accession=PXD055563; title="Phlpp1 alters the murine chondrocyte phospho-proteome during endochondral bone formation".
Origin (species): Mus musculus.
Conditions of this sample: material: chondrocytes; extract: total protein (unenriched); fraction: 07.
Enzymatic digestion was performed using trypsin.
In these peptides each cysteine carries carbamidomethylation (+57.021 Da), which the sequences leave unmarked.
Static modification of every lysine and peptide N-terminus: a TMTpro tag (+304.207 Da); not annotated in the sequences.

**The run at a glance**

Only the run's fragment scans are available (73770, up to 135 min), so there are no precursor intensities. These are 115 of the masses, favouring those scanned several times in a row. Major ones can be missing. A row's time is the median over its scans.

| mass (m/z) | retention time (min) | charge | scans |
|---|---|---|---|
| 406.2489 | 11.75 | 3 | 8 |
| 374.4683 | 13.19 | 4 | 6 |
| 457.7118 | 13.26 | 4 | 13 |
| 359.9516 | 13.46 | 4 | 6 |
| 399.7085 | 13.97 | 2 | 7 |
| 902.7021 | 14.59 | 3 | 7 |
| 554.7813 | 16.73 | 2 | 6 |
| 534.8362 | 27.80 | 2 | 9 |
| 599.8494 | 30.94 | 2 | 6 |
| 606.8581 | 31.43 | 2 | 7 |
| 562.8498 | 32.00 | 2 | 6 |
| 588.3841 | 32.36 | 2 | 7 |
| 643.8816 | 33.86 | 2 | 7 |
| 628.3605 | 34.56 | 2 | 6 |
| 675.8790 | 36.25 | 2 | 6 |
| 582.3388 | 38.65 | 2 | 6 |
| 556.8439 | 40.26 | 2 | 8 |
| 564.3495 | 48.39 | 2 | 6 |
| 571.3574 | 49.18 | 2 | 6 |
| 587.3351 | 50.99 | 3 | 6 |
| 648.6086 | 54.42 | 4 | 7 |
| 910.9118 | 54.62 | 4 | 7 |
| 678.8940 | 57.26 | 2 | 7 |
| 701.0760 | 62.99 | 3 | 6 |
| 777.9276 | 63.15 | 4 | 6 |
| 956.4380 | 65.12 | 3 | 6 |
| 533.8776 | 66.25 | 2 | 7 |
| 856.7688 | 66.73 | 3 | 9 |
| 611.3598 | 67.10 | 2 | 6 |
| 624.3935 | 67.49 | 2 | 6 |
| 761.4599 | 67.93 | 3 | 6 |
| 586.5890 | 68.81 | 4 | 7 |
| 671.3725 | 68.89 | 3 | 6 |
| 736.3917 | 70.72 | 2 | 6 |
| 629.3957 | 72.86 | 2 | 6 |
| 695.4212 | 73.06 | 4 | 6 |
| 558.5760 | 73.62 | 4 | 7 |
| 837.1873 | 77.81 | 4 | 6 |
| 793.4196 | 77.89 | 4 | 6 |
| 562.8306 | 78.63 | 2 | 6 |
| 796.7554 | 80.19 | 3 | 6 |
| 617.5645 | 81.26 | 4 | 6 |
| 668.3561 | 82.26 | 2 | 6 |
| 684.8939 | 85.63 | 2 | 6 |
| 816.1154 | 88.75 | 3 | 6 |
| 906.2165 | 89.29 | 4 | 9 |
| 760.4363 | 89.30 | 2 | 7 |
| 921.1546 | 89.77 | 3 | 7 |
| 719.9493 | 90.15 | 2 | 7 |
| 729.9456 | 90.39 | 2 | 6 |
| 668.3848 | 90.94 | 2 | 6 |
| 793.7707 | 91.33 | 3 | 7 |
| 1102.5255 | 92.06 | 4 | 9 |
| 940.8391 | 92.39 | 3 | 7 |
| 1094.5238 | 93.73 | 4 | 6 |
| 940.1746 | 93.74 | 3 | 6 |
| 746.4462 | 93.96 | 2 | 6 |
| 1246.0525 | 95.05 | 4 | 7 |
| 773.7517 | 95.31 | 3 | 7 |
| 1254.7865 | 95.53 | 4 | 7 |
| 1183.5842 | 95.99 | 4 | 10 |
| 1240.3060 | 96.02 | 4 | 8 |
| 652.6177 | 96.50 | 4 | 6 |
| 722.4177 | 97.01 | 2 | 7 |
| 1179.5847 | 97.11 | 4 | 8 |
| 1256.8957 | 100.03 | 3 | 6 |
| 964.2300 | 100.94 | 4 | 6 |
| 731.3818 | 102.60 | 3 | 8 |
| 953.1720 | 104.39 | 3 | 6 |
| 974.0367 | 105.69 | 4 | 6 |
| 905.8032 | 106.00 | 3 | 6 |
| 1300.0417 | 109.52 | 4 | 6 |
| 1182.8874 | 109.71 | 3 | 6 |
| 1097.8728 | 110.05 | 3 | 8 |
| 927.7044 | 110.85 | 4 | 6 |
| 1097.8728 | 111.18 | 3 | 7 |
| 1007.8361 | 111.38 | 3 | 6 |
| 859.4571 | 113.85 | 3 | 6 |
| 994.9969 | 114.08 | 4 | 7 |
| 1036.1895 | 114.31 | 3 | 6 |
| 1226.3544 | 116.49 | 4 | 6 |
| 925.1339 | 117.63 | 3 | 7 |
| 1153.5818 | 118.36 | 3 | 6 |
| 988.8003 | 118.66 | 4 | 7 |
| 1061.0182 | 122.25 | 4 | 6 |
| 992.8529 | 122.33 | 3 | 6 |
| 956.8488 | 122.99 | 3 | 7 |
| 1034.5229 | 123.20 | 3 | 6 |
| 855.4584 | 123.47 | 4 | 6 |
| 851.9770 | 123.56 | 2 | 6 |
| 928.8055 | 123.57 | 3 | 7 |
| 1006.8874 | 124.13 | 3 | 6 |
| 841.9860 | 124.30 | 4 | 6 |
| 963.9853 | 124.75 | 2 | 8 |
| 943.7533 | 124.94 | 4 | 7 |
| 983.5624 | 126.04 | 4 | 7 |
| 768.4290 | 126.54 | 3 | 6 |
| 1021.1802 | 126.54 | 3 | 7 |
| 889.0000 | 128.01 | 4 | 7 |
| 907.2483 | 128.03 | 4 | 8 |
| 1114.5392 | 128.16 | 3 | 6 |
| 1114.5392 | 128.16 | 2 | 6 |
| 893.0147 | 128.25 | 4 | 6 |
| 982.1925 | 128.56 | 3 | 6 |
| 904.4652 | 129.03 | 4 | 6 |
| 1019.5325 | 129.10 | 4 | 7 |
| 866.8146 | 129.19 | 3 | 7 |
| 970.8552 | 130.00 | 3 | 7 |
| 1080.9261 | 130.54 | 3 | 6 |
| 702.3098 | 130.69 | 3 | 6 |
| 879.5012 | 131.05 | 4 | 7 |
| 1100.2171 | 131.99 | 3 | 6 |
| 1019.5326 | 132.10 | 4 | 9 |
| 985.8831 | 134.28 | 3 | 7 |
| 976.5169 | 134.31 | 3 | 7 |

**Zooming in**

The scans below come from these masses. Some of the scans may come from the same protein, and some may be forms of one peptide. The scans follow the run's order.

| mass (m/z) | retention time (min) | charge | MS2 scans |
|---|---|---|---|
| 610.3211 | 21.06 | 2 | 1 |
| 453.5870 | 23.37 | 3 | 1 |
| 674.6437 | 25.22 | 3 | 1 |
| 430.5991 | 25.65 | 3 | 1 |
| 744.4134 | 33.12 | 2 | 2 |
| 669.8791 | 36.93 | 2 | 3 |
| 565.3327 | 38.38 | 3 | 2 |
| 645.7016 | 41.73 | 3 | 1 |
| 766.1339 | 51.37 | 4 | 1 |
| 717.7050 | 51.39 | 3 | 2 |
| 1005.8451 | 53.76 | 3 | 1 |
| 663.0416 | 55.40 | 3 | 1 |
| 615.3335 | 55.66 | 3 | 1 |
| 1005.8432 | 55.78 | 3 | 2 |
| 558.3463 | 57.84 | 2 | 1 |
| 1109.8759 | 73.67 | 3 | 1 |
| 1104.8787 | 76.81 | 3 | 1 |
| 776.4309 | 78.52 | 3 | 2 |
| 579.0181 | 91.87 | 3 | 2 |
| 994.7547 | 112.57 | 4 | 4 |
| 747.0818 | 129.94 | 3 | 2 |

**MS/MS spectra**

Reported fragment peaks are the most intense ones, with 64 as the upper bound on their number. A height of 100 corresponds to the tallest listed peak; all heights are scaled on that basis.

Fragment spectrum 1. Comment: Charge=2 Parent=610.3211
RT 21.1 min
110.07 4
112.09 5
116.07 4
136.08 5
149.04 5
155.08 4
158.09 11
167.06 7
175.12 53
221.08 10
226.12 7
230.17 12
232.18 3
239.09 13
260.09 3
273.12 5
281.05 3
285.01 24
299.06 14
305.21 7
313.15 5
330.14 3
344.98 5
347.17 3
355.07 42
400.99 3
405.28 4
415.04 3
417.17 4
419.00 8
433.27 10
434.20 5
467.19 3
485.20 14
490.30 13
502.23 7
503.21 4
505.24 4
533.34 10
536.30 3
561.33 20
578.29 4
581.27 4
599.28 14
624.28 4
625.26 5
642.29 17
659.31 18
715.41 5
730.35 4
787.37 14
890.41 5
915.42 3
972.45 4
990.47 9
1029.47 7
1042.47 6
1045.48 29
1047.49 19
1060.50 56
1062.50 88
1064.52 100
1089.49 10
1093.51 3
What each peak is: y1 +R at 175.12, y3 +GD at 347.17, y4 +S at 434.20, y5 +A at 505.24, y7 +PG at 659.31, y8 +A at 730.35, y9 +G at 787.37, b1 +Q at 433.27, b2 +G at 490.30, b3 +A at 561.33, b5 +PG at 715.41, y1-NH3 at 158.09, y2-NH3 at 273.12, y3-NH3 at 330.14, y4-NH3 at 417.17, y7-NH3 at 642.29, a1 at 405.28, a3 at 533.34, internal GAP at 226.12, internal SGD at 260.09, internal PGAS at 313.15, internal PGASGD at 485.20, Imm-R-NH3 at 112.09, cleaved tag at 305.21
Best match: QGAPGASGDR
Certainty: very high
Protein: Collagen alpha-1(II) chain (Col2a1, P28481)

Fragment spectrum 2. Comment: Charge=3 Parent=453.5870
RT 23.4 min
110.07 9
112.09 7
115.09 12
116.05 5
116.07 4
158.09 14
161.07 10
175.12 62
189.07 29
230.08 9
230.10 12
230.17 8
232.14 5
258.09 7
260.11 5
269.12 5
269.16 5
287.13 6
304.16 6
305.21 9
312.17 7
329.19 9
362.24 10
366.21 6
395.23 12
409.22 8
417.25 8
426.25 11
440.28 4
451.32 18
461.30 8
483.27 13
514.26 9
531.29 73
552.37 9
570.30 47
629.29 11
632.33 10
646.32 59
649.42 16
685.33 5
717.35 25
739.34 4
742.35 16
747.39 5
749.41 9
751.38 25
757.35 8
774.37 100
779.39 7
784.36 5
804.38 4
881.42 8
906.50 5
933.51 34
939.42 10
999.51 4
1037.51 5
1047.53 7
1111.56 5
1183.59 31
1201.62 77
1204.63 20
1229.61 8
What each peak is: y1 +R at 175.12, y2 +G at 232.14, y3 +P at 329.19, y4 +P at 426.25, y5 +G at 483.27, y6 +S at 570.30, y7 +D at 685.33, y8 +G at 742.35, b1 +G at 362.24, b2 +V at 461.30, b5++ +RGD at 395.23, b7 +SG at 933.51, y1-NH3 at 158.09, y3-NH3 at 312.17, y4-NH3 at 409.22, y9-NH3 at 881.42, Imm-R-NH3 at 112.09, cleaved tag at 305.21
Best match: GVRGDSGPPGR
Certainty: very high
Protein: Collagen alpha-1(II) chain (Col2a1, P28481)

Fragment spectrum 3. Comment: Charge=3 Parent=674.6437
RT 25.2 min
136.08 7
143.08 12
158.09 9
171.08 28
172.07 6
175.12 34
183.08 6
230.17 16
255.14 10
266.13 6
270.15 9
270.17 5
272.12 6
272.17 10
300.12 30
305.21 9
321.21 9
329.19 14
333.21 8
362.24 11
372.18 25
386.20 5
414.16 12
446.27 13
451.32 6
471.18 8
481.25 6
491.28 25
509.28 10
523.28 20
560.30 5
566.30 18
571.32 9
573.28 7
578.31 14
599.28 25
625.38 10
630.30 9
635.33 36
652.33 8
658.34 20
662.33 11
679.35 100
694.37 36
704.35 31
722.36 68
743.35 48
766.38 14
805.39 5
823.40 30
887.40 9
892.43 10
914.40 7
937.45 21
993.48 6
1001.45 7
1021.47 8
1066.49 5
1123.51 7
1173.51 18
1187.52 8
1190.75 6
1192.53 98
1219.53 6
What each peak is: y1 +R at 175.12, y2 +P at 272.17, y3 +G at 329.19, y5 +PM(+15.99) at 573.28, y6 +G at 630.30, y7 +P(+15.99) at 743.35, y7++ at 372.18, y9 +GS at 887.40, y10 +N at 1001.45, y12 +GE at 1187.52, b1 +G at 362.24, b2 +E at 491.28, b3 +S at 578.31, b4 +G at 635.33, b5 +S at 722.36, b7 +P(+15.99)G at 892.43, b8 +E at 1021.47, b10 +NG at 1192.53, y1-NH3 at 158.09, y2-NH3 at 255.14, y5-CH4SO at 509.28, y6-CH4SO at 566.30, y7-CH4SO at 679.35, y8-CH4SO at 766.38, y9-CH4SO at 823.40, y10-CH4SO at 937.45, y11-CH4SO at 1066.49, y12-CH4SO at 1123.51, b3-H2O at 560.30, b5-H2O at 704.35, a5 at 694.37, a8 at 993.48, internal P(+15.99)G-CO at 143.08, internal P(+15.99)G at 171.08, internal NG at 172.07, internal P(+15.99)GE at 300.12, internal P(+15.99)GEN at 414.16, internal P(+15.99)GENG at 471.18, cleaved tag at 305.21
Best match: GESGSP(+15.99)GENGSP(+15.99)GPM(+15.99)GPR
Certainty: moderate
Not ruled out: GESGSP(+15.99)GENGSP(+15.99)GP(+15.99)MGPR - very low
Protein: Collagen alpha-1(II) chain (Col2a1, P28481)

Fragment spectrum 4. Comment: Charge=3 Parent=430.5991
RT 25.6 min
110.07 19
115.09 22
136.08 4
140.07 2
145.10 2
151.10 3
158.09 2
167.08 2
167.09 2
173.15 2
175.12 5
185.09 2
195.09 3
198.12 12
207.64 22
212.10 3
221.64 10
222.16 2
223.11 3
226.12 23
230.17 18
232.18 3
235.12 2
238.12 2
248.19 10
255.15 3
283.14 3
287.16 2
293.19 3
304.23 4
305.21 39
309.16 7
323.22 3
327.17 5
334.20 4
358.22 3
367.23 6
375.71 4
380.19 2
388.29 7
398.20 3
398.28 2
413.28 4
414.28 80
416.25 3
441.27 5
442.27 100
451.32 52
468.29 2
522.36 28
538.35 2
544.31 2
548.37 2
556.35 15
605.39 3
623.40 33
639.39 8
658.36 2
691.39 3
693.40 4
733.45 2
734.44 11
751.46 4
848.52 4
What each peak is: nothing assigned
Best match: unassigned

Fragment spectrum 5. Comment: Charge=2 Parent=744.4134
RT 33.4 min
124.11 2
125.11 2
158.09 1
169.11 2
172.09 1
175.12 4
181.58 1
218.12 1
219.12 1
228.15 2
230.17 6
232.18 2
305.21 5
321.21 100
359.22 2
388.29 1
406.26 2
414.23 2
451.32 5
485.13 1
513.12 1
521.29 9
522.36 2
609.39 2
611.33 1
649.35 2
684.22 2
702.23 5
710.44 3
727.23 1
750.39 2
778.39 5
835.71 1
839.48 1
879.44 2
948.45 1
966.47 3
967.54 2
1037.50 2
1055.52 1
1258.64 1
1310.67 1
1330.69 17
What each peak is: y1 +K at 451.32, y2 +A at 522.36, y3 +S at 609.39, y4 +T at 710.44, y5 +E at 839.48, y6 +Q at 967.54, b1 +T at 406.26, b2 +D at 521.29, b3 +Q at 649.35, b4 +E at 778.39, b5 +T at 879.44, b6 +S at 966.47, b7 +A at 1037.50, b6-H2O at 948.45, a4 at 750.39, cleaved tag at 305.21
Best match: TDQETSAK
Certainty: very high
Protein: Splicing regulator SDE2 (Sde2, Q8K1J5)

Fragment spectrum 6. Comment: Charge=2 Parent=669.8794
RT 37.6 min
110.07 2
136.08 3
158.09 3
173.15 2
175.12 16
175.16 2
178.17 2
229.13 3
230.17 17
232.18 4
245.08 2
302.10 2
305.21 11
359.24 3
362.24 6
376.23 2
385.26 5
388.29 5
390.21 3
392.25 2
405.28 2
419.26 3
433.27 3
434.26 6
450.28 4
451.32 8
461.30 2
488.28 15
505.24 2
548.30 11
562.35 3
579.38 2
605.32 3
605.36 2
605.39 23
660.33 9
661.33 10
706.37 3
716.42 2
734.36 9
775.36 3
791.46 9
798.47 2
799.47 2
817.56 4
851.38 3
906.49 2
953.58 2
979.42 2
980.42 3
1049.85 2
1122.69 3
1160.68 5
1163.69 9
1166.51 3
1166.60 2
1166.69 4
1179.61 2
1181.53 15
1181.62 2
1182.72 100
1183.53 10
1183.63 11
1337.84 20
What each peak is: y1 +K at 451.32, y3 +PG at 605.39, y5 +GE at 791.46, y6 +N(+0.98) at 906.49, b1 +G at 362.24, b2 +A at 433.27, b3 +N(+0.98) at 548.30, b4 +G at 605.32, b5 +E at 734.36, y4-H2O at 716.42, a2 at 405.28, a5 at 706.37, cleaved tag at 305.21
Best match: GAN(+0.98)GEPGK
Certainty: very high
Protein: Collagen alpha-1(II) chain (Col2a1, P28481)

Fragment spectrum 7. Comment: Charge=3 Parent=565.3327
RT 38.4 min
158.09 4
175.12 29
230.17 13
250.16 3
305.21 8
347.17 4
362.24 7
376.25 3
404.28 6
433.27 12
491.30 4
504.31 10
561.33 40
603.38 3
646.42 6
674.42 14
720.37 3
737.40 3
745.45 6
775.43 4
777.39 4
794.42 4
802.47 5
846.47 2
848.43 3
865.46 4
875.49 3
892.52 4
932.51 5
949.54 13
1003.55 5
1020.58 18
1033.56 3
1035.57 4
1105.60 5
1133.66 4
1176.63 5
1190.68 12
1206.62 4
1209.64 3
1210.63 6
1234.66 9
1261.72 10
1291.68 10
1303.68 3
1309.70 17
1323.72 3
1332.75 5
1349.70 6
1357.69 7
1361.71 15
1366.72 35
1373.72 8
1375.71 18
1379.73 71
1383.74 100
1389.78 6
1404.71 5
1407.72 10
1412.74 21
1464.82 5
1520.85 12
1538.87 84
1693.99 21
What each peak is: y1 +R at 175.12, y3 +GD at 347.17, y5 +P(+15.99)K at 892.52, y6 +G at 949.54, y7 +A at 1020.58, y8 +I at 1133.66, y9 +G at 1190.68, y10 +A at 1261.72, y11 +A at 1332.75, b1 +G at 362.24, b2 +A at 433.27, b3 +A at 504.31, b4 +G at 561.33, b5 +I at 674.42, b6 +A at 745.45, b7 +G at 802.47, y1-NH3 at 158.09, y5-NH3 at 875.49, y6-NH3 at 932.51, y7-NH3 at 1003.55, a5 at 646.42, parent at 1693.99, internal GP(+15.99)K at 603.38, cleaved tag at 305.21
Best match: GAAGIAGP(+15.99)KGDR
Certainty: high
Protein: Collagen alpha-1(II) chain (Col2a1, P28481)

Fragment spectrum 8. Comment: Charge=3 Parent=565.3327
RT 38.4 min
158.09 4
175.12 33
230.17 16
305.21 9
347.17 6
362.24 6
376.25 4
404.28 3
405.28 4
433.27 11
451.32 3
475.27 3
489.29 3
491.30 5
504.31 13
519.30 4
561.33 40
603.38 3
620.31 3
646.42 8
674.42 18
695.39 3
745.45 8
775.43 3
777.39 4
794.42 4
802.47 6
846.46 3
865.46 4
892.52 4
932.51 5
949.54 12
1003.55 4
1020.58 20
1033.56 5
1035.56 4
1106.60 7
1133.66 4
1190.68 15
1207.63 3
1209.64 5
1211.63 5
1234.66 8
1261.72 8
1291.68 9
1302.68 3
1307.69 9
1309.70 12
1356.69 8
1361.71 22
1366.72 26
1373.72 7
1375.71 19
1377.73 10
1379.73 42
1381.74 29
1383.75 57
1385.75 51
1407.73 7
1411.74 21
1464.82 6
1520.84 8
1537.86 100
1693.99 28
The same precursor as scan 7 and at about the same time. Recurring here: scan 7's y1, y3, y5, y6, y7, y8, y9 and y10.
What each peak is: y1 +R at 175.12, y3 +GD at 347.17, y5 +P(+15.99)K at 892.52, y6 +G at 949.54, y6++ at 475.27, y7 +A at 1020.58, y8 +I at 1133.66, y9 +G at 1190.68, y10 +A at 1261.72, b1 +G at 362.24, b2 +A at 433.27, b3 +A at 504.31, b4 +G at 561.33, b5 +I at 674.42, b6 +A at 745.45, b7 +G at 802.47, y1-NH3 at 158.09, y6-NH3 at 932.51, y7-NH3 at 1003.55, a2 at 405.28, a5 at 646.42, parent at 1693.99, internal GP(+15.99)K at 603.38, cleaved tag at 305.21
Best match: GAAGIAGP(+15.99)KGDR
Certainty: high
Protein: Collagen alpha-1(II) chain (Col2a1, P28481)

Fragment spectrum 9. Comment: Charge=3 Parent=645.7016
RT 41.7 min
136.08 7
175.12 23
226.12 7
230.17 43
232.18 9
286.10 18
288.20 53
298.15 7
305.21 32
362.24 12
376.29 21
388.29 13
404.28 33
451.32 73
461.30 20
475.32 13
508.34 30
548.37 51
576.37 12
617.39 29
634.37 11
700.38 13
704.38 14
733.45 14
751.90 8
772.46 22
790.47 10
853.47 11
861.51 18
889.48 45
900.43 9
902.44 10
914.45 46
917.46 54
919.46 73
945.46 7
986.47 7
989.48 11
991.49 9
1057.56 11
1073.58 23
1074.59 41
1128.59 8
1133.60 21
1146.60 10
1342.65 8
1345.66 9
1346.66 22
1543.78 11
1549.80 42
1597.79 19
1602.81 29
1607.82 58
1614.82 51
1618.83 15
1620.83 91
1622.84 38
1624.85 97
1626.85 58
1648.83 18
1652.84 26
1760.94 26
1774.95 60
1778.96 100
What each peak is: y1 +K at 451.32, y2 +G at 508.34, y4 +PQ at 733.45, y5 +G at 790.47, y6 +A at 861.51, y9 +P(+15.99)GD at 1146.60, b1 +G at 362.24, b2 +L at 475.32, b3 +T at 576.37, b8 at 1074.59, b5-NH3 at 772.46, b8-NH3 at 1057.56, b9-NH3 at 1128.59, a3 at 548.37, cleaved tag at 305.21
Best match: GLTGRP(+15.99)GDAGPQGK
Certainty: moderate
Protein: Collagen alpha-1(II) chain (Col2a1, P28481), if the peptide is right

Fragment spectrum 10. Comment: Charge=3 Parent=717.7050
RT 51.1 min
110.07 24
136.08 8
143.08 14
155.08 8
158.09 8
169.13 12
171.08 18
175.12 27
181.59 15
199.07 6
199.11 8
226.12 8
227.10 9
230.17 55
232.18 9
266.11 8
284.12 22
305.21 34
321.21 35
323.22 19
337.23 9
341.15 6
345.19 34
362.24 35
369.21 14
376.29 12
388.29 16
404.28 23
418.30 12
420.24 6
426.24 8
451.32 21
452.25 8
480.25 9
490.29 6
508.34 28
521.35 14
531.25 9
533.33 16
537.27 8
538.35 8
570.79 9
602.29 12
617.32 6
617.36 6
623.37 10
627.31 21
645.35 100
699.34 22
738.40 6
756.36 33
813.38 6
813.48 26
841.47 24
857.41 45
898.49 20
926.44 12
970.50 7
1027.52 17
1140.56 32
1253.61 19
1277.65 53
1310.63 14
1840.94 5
What each peak is: y1 +R at 175.12, y3 +P(+15.99)G at 345.19, y5 +GE at 531.25, y6 +A at 602.29, y7 +P at 699.34, y8 +G at 756.36, y9 +T at 857.41, y10 +L at 970.50, y11 +G at 1027.52, y12 +P(+15.99) at 1140.56, y12++ at 570.79, y13 +P(+15.99) at 1253.61, y13++ at 627.31, y14 +G at 1310.63, b1 +G at 362.24, b4 +P(+15.99)P(+15.99)G at 645.35, b6 +PV at 841.47, b7 +G at 898.49, y1-NH3 at 158.09, a4 at 617.36, a6 at 813.48, internal P(+15.99)G-CO at 143.08, internal GP at 155.08, internal P(+15.99)G at 171.08, internal P(+15.99)P(+15.99)-CO at 199.11, internal GPA at 226.12, internal P(+15.99)P(+15.99) at 227.10, internal P(+15.99)P(+15.99)G at 284.12, internal GP(+15.99)P(+15.99)G at 341.15, internal LTGP at 369.21, internal P(+15.99)P(+15.99)GPV at 480.25, internal P(+15.99)P(+15.99)GPVG at 537.27, cleaved tag at 305.21
Best match: GP(+15.99)P(+15.99)GPVGP(+15.99)P(+15.99)GLTGPAGEP(+15.99)GR
Certainty: moderate
Protein: Collagen alpha-1(II) chain (Col2a1, P28481), if the peptide is right

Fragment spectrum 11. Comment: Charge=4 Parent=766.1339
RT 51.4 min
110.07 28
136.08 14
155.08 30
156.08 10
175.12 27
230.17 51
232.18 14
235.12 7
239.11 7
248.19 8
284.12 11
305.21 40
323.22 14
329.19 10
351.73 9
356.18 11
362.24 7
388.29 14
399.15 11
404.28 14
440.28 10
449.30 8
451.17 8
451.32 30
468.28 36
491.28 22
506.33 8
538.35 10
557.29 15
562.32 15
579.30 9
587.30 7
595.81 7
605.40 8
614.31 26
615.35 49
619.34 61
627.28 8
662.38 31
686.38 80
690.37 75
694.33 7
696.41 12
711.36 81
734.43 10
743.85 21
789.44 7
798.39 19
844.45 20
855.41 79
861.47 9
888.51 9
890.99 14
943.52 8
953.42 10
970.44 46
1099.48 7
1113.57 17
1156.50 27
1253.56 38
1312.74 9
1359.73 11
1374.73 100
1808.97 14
What each peak is: y1 +R at 175.12, y3 +GP at 329.19, y5 +PM at 557.29, y6 +G at 614.31, y7 +P at 711.36, y7++ at 356.18, y8 +S at 798.39, y9 +G at 855.41, b1 +G at 362.24, b2 +E at 491.28, b3 +A at 562.32, b4 +G at 619.34, b5 +A at 690.37, b9++ at 696.41, b11++ +GE at 789.44, b13++ +SG at 861.47, b14 +S at 1808.97, y7-NH3 at 694.33, a5 at 662.38, internal PGE at 284.12, internal P(+15.99)GVKGE at 888.51, cleaved tag at 305.21
Best match: GEAGAP(+15.99)GVKGESGSPGENGSPGPMGPR picked at isotope +1
Certainty: moderate
Not ruled out: GEAGAPGVKGESGSP(+15.99)GENGSPGPMGPR picked at isotope +1 - very low
Protein: Collagen alpha-1(II) chain (Col2a1, P28481)

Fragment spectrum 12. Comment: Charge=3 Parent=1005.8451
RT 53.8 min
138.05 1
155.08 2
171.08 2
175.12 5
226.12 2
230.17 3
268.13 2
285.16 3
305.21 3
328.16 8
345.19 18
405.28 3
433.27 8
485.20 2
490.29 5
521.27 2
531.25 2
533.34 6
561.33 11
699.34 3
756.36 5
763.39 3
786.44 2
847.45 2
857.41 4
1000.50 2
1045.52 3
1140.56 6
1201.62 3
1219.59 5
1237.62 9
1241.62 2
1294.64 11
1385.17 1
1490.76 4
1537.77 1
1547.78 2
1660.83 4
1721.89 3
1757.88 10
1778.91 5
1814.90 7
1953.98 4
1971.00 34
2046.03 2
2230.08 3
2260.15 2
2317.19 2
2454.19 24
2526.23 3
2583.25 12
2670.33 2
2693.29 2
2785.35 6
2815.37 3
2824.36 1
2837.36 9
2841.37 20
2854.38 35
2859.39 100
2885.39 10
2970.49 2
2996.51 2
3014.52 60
Against scan 1, this peptide measures about 1795.89 Da heavier. Shared peaks include scan 1's b1, b2, b3 and y1. Shifted by that mass: scan 1's y4 to 2230.08 (y24 here), y8 to 2526.23 (y28 here), y9 to 2583.25 (y29 here).
What each peak is: y1 +R at 175.12, y3 +P(+15.99)G at 345.19, y5 +GE at 531.25, y7 +PA at 699.34, y8 +G at 756.36, y9 +T at 857.41, y12 +P(+15.99)GL at 1140.56, y13 +P at 1237.62, y14 +G at 1294.64, y16 +PV at 1490.76, y17 +G at 1547.78, y18 +P(+15.99) at 1660.83, y19 +P at 1757.88, y20 +G at 1814.90, y21 +R at 1971.00, y24 +SGD at 2230.08, y28 at 2526.23, y29 +G at 2583.25, b1 +Q at 433.27, b2 +G at 490.29, b3 +A at 561.33, b6 +PGA at 786.44, b9 +SGD at 1045.52, b10 +R at 1201.62, b14++ at 763.39, b16 +PV at 1721.89, b17 +G at 1778.91, b20 +PP(+15.99)G at 2046.03, b22 +LT at 2260.15, b23 +G at 2317.19, y3-NH3 at 328.16, y21-NH3 at 1953.98, b11-NH3 at 1241.62, b29-NH3 at 2824.36, a1 at 405.28, a3 at 533.34, internal PG at 155.08, internal P(+15.99)G at 171.08, internal GAP at 226.12, internal GPP(+15.99) at 268.13, internal PGASGD at 485.20, internal PP(+15.99)GPVG at 521.27, cleaved tag at 305.21
Best match: QGAPGASGDRGPP(+15.99)GPVGPP(+15.99)GLTGPAGEP(+15.99)GR
Certainty: moderate
Protein: Collagen alpha-1(II) chain (Col2a1, P28481), if the peptide is right

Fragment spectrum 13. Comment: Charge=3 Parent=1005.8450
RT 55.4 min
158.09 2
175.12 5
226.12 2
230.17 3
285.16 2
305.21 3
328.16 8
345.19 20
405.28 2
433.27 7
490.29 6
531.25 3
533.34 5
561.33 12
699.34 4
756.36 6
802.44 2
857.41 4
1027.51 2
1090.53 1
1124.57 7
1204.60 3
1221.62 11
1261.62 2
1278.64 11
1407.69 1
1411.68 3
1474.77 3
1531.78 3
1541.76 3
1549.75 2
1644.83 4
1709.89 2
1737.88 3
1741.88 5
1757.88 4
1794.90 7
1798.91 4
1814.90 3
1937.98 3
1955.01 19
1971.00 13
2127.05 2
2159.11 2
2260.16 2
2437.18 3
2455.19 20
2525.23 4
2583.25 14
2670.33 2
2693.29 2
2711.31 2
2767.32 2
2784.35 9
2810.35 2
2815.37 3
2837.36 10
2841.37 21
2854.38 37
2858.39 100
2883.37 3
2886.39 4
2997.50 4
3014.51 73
Against scan 1, the neutral mass is about 1795.89 Da heavier. The peaks in common include scan 1's b1, b2, b3 and y1. Moved by the same mass: that scan's y7 to 2455.19 (y27 here), y9 to 2583.25 (y29 here).
What each peak is: y1 +R at 175.12, y3 +P(+15.99)G at 345.19, y5 +GE at 531.25, y7 +PA at 699.34, y8 +G at 756.36, y9 +T at 857.41, y11 +GL at 1027.51, y12 +P at 1124.57, y13 +P at 1221.62, y14 +G at 1278.64, y16 +PV at 1474.77, y17 +G at 1531.78, y18 +P(+15.99) at 1644.83, y19 +P at 1741.88, y20 +G at 1798.91, y21 +R at 1955.01, y23 +GD at 2127.05, y27 at 2455.19, y29 +GA at 2583.25, b1 +Q at 433.27, b2 +G at 490.29, b3 +A at 561.33, b6 +P(+15.99)GA at 802.44, b14 at 1541.76, b16 +PV at 1737.88, b17 +G at 1794.90, b21 at 2159.11, b22 +T at 2260.16, y1-NH3 at 158.09, y3-NH3 at 328.16, y13-NH3 at 1204.60, y14-NH3 at 1261.62, y21-NH3 at 1937.98, y27-H2O at 2437.18, b19-H2O at 1971.00, a1 at 405.28, a3 at 533.34, a16 at 1709.89, internal GPA at 226.12, cleaved tag at 305.21
Best match: QGAP(+15.99)GASGDRGPP(+15.99)GPVGPPGLTGPAGEP(+15.99)GR
Certainty: moderate
Protein: Collagen alpha-1(II) chain (Col2a1, P28481), if the peptide is right

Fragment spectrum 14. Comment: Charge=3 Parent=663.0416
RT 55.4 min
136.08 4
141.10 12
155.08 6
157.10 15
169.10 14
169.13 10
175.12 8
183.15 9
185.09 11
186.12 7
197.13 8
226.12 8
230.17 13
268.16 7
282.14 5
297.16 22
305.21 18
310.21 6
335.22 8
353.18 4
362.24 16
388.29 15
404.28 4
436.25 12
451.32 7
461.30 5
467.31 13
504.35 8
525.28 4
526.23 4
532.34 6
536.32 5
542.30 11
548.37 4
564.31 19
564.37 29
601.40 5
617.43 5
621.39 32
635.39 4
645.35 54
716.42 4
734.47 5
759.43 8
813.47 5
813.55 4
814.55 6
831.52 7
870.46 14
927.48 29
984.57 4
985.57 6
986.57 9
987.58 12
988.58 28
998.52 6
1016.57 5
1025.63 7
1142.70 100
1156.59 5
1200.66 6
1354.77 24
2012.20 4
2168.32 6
What each peak is: y1 +K at 451.32, y2 +P(+15.99) at 564.37, y3 +G at 621.39, y4 +L at 734.47, y5 +P at 831.52, b1 +G at 362.24, b4 +P(+15.99)P(+15.99)G at 645.35, b6 +PQ at 870.46, b7 +G at 927.48, b8 +A at 998.52, b10 +TG at 1156.59, cleaved tag at 305.21
Best match: GP(+15.99)P(+15.99)GPQGATGPLGP(+15.99)K
Certainty: moderate
Protein: Collagen alpha-1(II) chain (Col2a1, P28481), if the peptide is right

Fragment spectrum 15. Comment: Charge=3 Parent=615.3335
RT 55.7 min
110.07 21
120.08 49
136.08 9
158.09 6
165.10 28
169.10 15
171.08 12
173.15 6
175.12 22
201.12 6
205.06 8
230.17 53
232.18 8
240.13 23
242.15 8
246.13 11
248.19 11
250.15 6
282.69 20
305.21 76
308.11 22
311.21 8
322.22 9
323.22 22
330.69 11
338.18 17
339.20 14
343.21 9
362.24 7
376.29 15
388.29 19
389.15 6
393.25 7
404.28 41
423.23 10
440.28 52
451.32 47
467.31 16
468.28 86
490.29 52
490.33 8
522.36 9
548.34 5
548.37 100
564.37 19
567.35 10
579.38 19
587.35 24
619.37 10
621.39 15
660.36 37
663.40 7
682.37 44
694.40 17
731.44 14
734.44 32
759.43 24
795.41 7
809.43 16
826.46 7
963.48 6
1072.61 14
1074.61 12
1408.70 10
What each peak is: y1 +K at 451.32, y2 +P(+15.99) at 564.37, y2++ at 282.69, y3 +G at 621.39, y4 +P(+15.99) at 734.44, b1 +G at 362.24, b2 +Q at 490.29, b4 +P(+15.99)G at 660.36, b5 +V at 759.43, b7 +M(+15.99)G at 963.48, a5 at 731.44, Imm-F at 120.08, cleaved tag at 305.21
Best match: GQP(+15.99)GVM(+15.99)GFP(+15.99)GP(+15.99)K
Certainty: moderate
Protein: Collagen alpha-1(II) chain (Col2a1, P28481) (or a close relative), if the peptide is right

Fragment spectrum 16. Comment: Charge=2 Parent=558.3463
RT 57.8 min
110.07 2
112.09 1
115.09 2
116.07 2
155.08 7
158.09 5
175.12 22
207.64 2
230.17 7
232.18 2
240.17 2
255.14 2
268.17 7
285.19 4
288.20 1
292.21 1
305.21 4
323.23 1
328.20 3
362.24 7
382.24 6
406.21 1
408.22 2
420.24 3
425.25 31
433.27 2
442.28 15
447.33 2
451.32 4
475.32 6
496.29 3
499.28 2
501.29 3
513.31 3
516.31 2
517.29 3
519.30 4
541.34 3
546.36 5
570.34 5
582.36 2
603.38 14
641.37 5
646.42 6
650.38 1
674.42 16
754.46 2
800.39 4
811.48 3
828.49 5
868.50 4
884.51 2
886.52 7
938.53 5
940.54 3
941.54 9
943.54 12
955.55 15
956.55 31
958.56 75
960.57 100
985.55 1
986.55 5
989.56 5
What each peak is: y1 +R at 175.12, y2 +L at 288.20, y4 +PG at 442.28, y5 +A at 513.31, y6 +G at 570.34, y7 +A at 641.37, y8 +L at 754.46, b1 +G at 362.24, b2 +L at 475.32, b3 +A at 546.36, b4 +G at 603.38, b5 +A at 674.42, b7 +PG at 828.49, y1-NH3 at 158.09, y3-NH3 at 328.20, y4-NH3 at 425.25, y5-NH3 at 496.29, a2 at 447.33, a5 at 646.42, internal PGL at 268.17, Imm-R-NH3 at 112.09, cleaved tag at 305.21
Best match: GLAGAPGLR
Certainty: very high
Protein: Collagen alpha-1(II) chain (Col2a1, P28481)

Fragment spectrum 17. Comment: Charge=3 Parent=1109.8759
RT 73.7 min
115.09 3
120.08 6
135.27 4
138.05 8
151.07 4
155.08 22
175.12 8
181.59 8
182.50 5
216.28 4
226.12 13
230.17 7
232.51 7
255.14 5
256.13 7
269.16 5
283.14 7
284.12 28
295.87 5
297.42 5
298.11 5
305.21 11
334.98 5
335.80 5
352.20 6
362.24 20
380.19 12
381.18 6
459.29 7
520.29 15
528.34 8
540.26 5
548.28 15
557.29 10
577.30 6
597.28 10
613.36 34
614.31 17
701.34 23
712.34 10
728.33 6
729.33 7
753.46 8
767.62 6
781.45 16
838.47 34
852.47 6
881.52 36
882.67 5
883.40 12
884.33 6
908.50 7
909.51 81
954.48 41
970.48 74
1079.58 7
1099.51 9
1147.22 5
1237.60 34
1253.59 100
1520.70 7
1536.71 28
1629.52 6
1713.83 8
What each peak is: y1 +R at 175.12, y5 at 557.29, y6 +G at 614.31, y7 +S at 701.34, y10 +P(+15.99)GV at 970.48, y11 +E at 1099.51, y13 +PG at 1253.59, y16 +PGE at 1536.71, b1 +G at 362.24, b2 +P at 459.29, b4 +PG at 613.36, b6 +PA at 781.45, b7 +G at 838.47, b8 +A at 909.51, y2-NH3 at 255.14, y5-NH3 at 540.26, y6-NH3 at 597.28, a3 at 528.34, a6 at 753.46, a8 at 881.52, internal PG at 155.08, internal PQ at 226.12, internal GPQ at 283.14, internal PGE at 284.12, internal PGPQ at 380.19, internal PGEP at 381.18, Imm-F at 120.08, cleaved tag at 305.21
Best match: GPPGPAGAPGPQGFQGNPGEPGEP(+15.99)GVSGPMGPR
Certainty: low
Not ruled out: GPPGPAGAP(+15.99)GPQGFQGNPGEPGEPGVSGPMGPR - very low; GPPGPAGAPGPQGFQGNPGEP(+15.99)GEPGVSGPMGPR - very low
Protein: Collagen alpha-1(II) chain (Col2a1, P28481)

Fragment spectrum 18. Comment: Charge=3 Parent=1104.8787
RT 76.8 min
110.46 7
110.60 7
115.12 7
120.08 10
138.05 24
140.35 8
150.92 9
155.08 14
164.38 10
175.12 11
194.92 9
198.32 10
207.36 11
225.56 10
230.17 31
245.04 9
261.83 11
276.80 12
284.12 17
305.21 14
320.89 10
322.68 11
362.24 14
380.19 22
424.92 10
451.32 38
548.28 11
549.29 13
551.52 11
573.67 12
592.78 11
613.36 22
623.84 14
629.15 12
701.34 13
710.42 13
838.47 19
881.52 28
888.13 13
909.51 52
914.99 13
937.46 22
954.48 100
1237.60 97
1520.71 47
What each peak is: y1 +R at 175.12, y7 at 701.34, y10 +PGV at 954.48, y13 +PGE at 1237.60, y16 +PGE at 1520.71, b1 +G at 362.24, b4 +PPG at 613.36, b5 +P at 710.42, b7 +AG at 838.47, b8 +A at 909.51, y10-NH3 at 937.46, a8 at 881.52, internal PG at 155.08, internal PGE at 284.12, internal PGPQ at 380.19, Imm-F at 120.08, cleaved tag at 305.21
Best match: GPPGPAGAPGPQGFQGNPGEPGEPGVSGPMGPR picked at isotope +1
Certainty: high
Protein: Collagen alpha-1(II) chain (Col2a1, P28481)

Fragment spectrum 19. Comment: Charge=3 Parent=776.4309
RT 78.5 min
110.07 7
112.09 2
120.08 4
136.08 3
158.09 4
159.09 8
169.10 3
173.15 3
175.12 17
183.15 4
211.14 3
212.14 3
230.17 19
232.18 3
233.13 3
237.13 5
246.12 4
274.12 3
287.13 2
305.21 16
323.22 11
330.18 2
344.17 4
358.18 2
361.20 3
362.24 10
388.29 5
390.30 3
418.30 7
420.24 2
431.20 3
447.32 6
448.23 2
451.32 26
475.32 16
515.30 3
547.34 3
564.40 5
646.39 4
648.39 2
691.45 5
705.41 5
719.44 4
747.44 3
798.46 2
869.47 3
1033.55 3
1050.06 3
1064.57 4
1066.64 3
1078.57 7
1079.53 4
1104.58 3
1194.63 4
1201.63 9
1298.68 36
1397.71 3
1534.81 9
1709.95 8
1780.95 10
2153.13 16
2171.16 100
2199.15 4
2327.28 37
What each peak is: y1 +R at 175.12, y2 +W at 361.20, y3 +S at 448.23, y9 at 1033.55, y10 +A at 1104.58, y11 +P at 1201.63, y12 +P at 1298.68, y17 at 1780.95, b1 +L at 418.30, b2 +E at 547.34, b3 +T at 648.39, b4 +G at 705.41, b7++ +APR at 515.30, b13++ at 798.46, b14 +N at 1709.95, y1-NH3 at 158.09, y2-NH3 at 344.17, y3-NH3 at 431.20, y6-NH3++ at 358.18, y14-NH3 at 1534.81, a1 at 390.30, parent at 2327.28, internal TNA at 287.13, Imm-R-NH3 at 112.09, Imm-W at 159.09, cleaved tag at 305.21
Best match: LETGAPRPPATVTNAVSWR
Certainty: very high
Protein: AP-1 complex subunit mu-1 (Ap1m1, P35585)

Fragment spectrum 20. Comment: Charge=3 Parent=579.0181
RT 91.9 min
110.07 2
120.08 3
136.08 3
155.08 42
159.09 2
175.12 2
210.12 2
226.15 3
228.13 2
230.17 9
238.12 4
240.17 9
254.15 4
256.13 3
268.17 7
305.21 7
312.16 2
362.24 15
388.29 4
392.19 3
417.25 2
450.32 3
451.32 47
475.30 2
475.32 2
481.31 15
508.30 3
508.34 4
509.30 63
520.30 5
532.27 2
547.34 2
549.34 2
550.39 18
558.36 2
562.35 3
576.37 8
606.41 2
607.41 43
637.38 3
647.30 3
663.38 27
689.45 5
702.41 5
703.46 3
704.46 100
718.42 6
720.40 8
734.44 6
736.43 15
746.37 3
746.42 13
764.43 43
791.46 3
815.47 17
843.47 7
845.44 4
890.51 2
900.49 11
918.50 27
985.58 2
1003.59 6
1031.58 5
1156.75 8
What each peak is: y1 +K at 451.32, y2 +V at 550.39, y3 +G at 607.41, y4 +P at 704.46, b1 +G at 362.24, b2 +F at 509.30, b4 +PG at 663.38, b5 +T at 764.43, b7 +PG at 918.50, b8 +L at 1031.58, b5-H2O at 746.42, b6-H2O at 843.47, b7-H2O at 900.49, a2 at 481.31, a5 at 736.43, a7 at 890.51, a8 at 1003.59, internal PG at 155.08, internal PGT-H2O at 238.12, internal PGV at 254.15, internal PGT at 256.13, internal PGL at 268.17, Imm-F at 120.08, cleaved tag at 305.21
Best match: GFPGTPGLPGVK
Certainty: very high
Protein: Collagen alpha-1(II) chain (Col2a1, P28481)

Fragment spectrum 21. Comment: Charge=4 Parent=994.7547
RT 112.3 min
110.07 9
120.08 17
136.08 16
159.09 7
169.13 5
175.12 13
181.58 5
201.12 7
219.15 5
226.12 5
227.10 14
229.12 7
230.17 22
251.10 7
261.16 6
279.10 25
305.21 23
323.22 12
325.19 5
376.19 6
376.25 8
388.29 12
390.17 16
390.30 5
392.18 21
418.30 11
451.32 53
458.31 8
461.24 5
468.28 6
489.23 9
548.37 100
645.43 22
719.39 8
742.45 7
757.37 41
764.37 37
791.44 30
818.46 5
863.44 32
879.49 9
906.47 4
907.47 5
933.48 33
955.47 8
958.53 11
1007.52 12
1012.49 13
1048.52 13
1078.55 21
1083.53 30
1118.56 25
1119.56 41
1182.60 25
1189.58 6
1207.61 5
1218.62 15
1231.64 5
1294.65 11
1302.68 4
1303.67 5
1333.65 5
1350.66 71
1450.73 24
What each peak is: y1 +K at 451.32, y2 +P at 548.37, b1 +Y at 468.28, b4 +SSD at 757.37, b6 +PT at 955.47, b7 +G at 1012.49, b8 +A at 1083.53, b9 +V at 1182.60, internal PEY at 390.17, internal EYV at 392.18, internal VPEY at 489.23, Imm-F at 120.08, Imm-Y at 136.08, cleaved tag at 305.21
Best match: YSSDPTGAVTEDNIDDAFLPVPEYVNQSVPK
Certainty: high
Protein: Epidermal growth factor receptor (Egfr, Q01279)

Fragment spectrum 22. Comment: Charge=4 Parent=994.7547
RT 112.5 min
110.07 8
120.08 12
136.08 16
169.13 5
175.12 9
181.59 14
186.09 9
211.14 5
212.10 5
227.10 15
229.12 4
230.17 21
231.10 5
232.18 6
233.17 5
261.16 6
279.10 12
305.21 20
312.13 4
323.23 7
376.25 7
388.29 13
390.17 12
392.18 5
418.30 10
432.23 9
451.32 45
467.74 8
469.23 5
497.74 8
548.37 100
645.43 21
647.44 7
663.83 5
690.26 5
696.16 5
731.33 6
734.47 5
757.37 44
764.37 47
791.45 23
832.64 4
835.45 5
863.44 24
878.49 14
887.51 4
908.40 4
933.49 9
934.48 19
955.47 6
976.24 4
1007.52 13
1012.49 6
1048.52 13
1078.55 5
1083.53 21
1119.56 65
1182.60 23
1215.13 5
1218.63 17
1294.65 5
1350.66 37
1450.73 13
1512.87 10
Same precursor as scan 21 and at about the same time. Recurring here: scan 21's b4, b6, b7, b8, b9, y1 and y2.
What each peak is: y1 +K at 451.32, y2 +P at 548.37, y3 +V at 647.44, y4 +S at 734.47, y13++ at 887.51, b4 at 757.37, b6 +PT at 955.47, b7 +G at 1012.49, b8 +A at 1083.53, b9 +V at 1182.60, internal PEY at 390.17, internal EYV at 392.18, internal PEYVNQ at 731.33, Imm-F at 120.08, Imm-Y at 136.08, cleaved tag at 305.21
Best match: YSSDPTGAVTEDNIDDAFLPVPEYVNQSVPK
Certainty: high
Protein: Epidermal growth factor receptor (Egfr, Q01279)

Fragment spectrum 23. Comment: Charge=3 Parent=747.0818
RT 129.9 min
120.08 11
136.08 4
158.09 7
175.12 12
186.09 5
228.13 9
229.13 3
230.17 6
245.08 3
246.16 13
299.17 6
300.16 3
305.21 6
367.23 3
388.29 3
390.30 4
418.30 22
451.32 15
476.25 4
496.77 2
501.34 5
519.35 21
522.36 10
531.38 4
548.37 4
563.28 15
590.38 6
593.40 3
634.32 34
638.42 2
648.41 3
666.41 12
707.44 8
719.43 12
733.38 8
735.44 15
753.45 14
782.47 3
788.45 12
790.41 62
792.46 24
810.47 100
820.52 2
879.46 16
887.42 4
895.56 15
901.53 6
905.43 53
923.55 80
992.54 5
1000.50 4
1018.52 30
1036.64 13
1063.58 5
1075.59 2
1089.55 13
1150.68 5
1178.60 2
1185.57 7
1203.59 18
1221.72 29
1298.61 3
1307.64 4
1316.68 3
What each peak is: y1 +R at 175.12, y2 +A at 246.16, y4 +TE at 476.25, y5 +S at 563.28, y6 +A at 634.32, y7 +V at 733.38, y8 +G at 790.41, y9 +D at 905.43, y10 +L at 1018.52, y11 +A at 1089.55, y12 +N at 1203.59, y13 +L at 1316.68, b1 +L at 418.30, b2 +T at 519.35, b3 +F at 666.41, b4 +S at 753.45, b5 +G at 810.47, b6 +L at 923.55, b7 +L at 1036.64, b8 +N at 1150.68, b9 +A at 1221.72, y1-NH3 at 158.09, y2-NH3 at 229.13, y9-H2O at 887.42, y10-H2O at 1000.50, b2-H2O at 501.34, b3-H2O at 648.41, b4-H2O at 735.44, b5-H2O at 792.46, a1 at 390.30, a3 at 638.42, a5 at 782.47, a6 at 895.56, internal NA at 186.09, internal LN at 228.13, internal LNA at 299.17, internal ALD at 300.16, Imm-F at 120.08, cleaved tag at 305.21
Best match: LTFSGLLNALDGVASTEAR
Certainty: very high
Protein: Mitochondrial chaperone BCS1 (Bcs1l, Q9CZP5)

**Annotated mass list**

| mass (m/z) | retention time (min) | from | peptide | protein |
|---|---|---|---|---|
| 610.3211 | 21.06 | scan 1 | QGAPGASGDR | Col2a1 |
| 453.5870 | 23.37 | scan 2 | GVRGDSGPPGR | Col2a1 |
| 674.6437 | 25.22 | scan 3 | GESGSP(+15.99)GENGSP(+15.99)GPM(+15.99)GPR (site uncertain) | Col2a1 |
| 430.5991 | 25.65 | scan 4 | unknown | - |
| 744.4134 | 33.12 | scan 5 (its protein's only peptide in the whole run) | TDQETSAK | Sde2 (rests on one peptide) |
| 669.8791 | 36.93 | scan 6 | GAN(+0.98)GEPGK | Col2a1 |
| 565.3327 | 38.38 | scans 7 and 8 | GAAGIAGP(+15.99)KGDR | Col2a1 |
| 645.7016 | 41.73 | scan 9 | GLTGRP(+15.99)GDAGPQGK (uncertain) | Col2a1, if the peptide is right |
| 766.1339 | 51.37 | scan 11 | GEAGAP(+15.99)GVKGESGSPGENGSPGPMGPR picked at isotope +1 (site uncertain) | Col2a1 |
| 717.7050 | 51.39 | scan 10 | GP(+15.99)P(+15.99)GPVGP(+15.99)P(+15.99)GLTGPAGEP(+15.99)GR (uncertain) | Col2a1, if the peptide is right |
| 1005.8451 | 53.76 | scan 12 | QGAPGASGDRGPP(+15.99)GPVGPP(+15.99)GLTGPAGEP(+15.99)GR (uncertain) | Col2a1, if the peptide is right |
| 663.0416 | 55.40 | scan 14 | GP(+15.99)P(+15.99)GPQGATGPLGP(+15.99)K (uncertain) | Col2a1, if the peptide is right |
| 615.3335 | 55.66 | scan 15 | GQP(+15.99)GVM(+15.99)GFP(+15.99)GP(+15.99)K (uncertain) | Col2a1 (or a close relative), if the peptide is right |
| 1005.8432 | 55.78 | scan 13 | QGAP(+15.99)GASGDRGPP(+15.99)GPVGPPGLTGPAGEP(+15.99)GR (uncertain) | Col2a1, if the peptide is right |
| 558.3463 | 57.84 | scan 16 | GLAGAPGLR | Col2a1 |
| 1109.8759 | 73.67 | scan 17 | GPPGPAGAPGPQGFQGNPGEPGEP(+15.99)GVSGPMGPR (site uncertain) | Col2a1 |
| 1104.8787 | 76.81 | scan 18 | GPPGPAGAPGPQGFQGNPGEPGEPGVSGPMGPR picked at isotope +1 | Col2a1 |
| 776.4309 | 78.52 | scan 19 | LETGAPRPPATVTNAVSWR | Ap1m1 |
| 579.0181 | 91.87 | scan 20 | GFPGTPGLPGVK | Col2a1 |
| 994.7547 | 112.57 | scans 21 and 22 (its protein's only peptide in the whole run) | YSSDPTGAVTEDNIDDAFLPVPEYVNQSVPK | Egfr (rests on one peptide) |
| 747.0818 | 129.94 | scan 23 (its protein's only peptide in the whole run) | LTFSGLLNALDGVASTEAR | Bcs1l (rests on one peptide) |

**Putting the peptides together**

- Scans 1, 2, 3, 6, 7, 8, 11, 16, 17, 18 and 20: 9 peptides of Collagen alpha-1(II) chain (Col2a1, P28481). These scans cover residues 210-242, 276-287, 300-326, 609-616, 621-629, 756-767, 930-940 and 1007-1016 of its 1487 residues. Scans 9, 10, 12, 13, 14 and 15 may belong here too.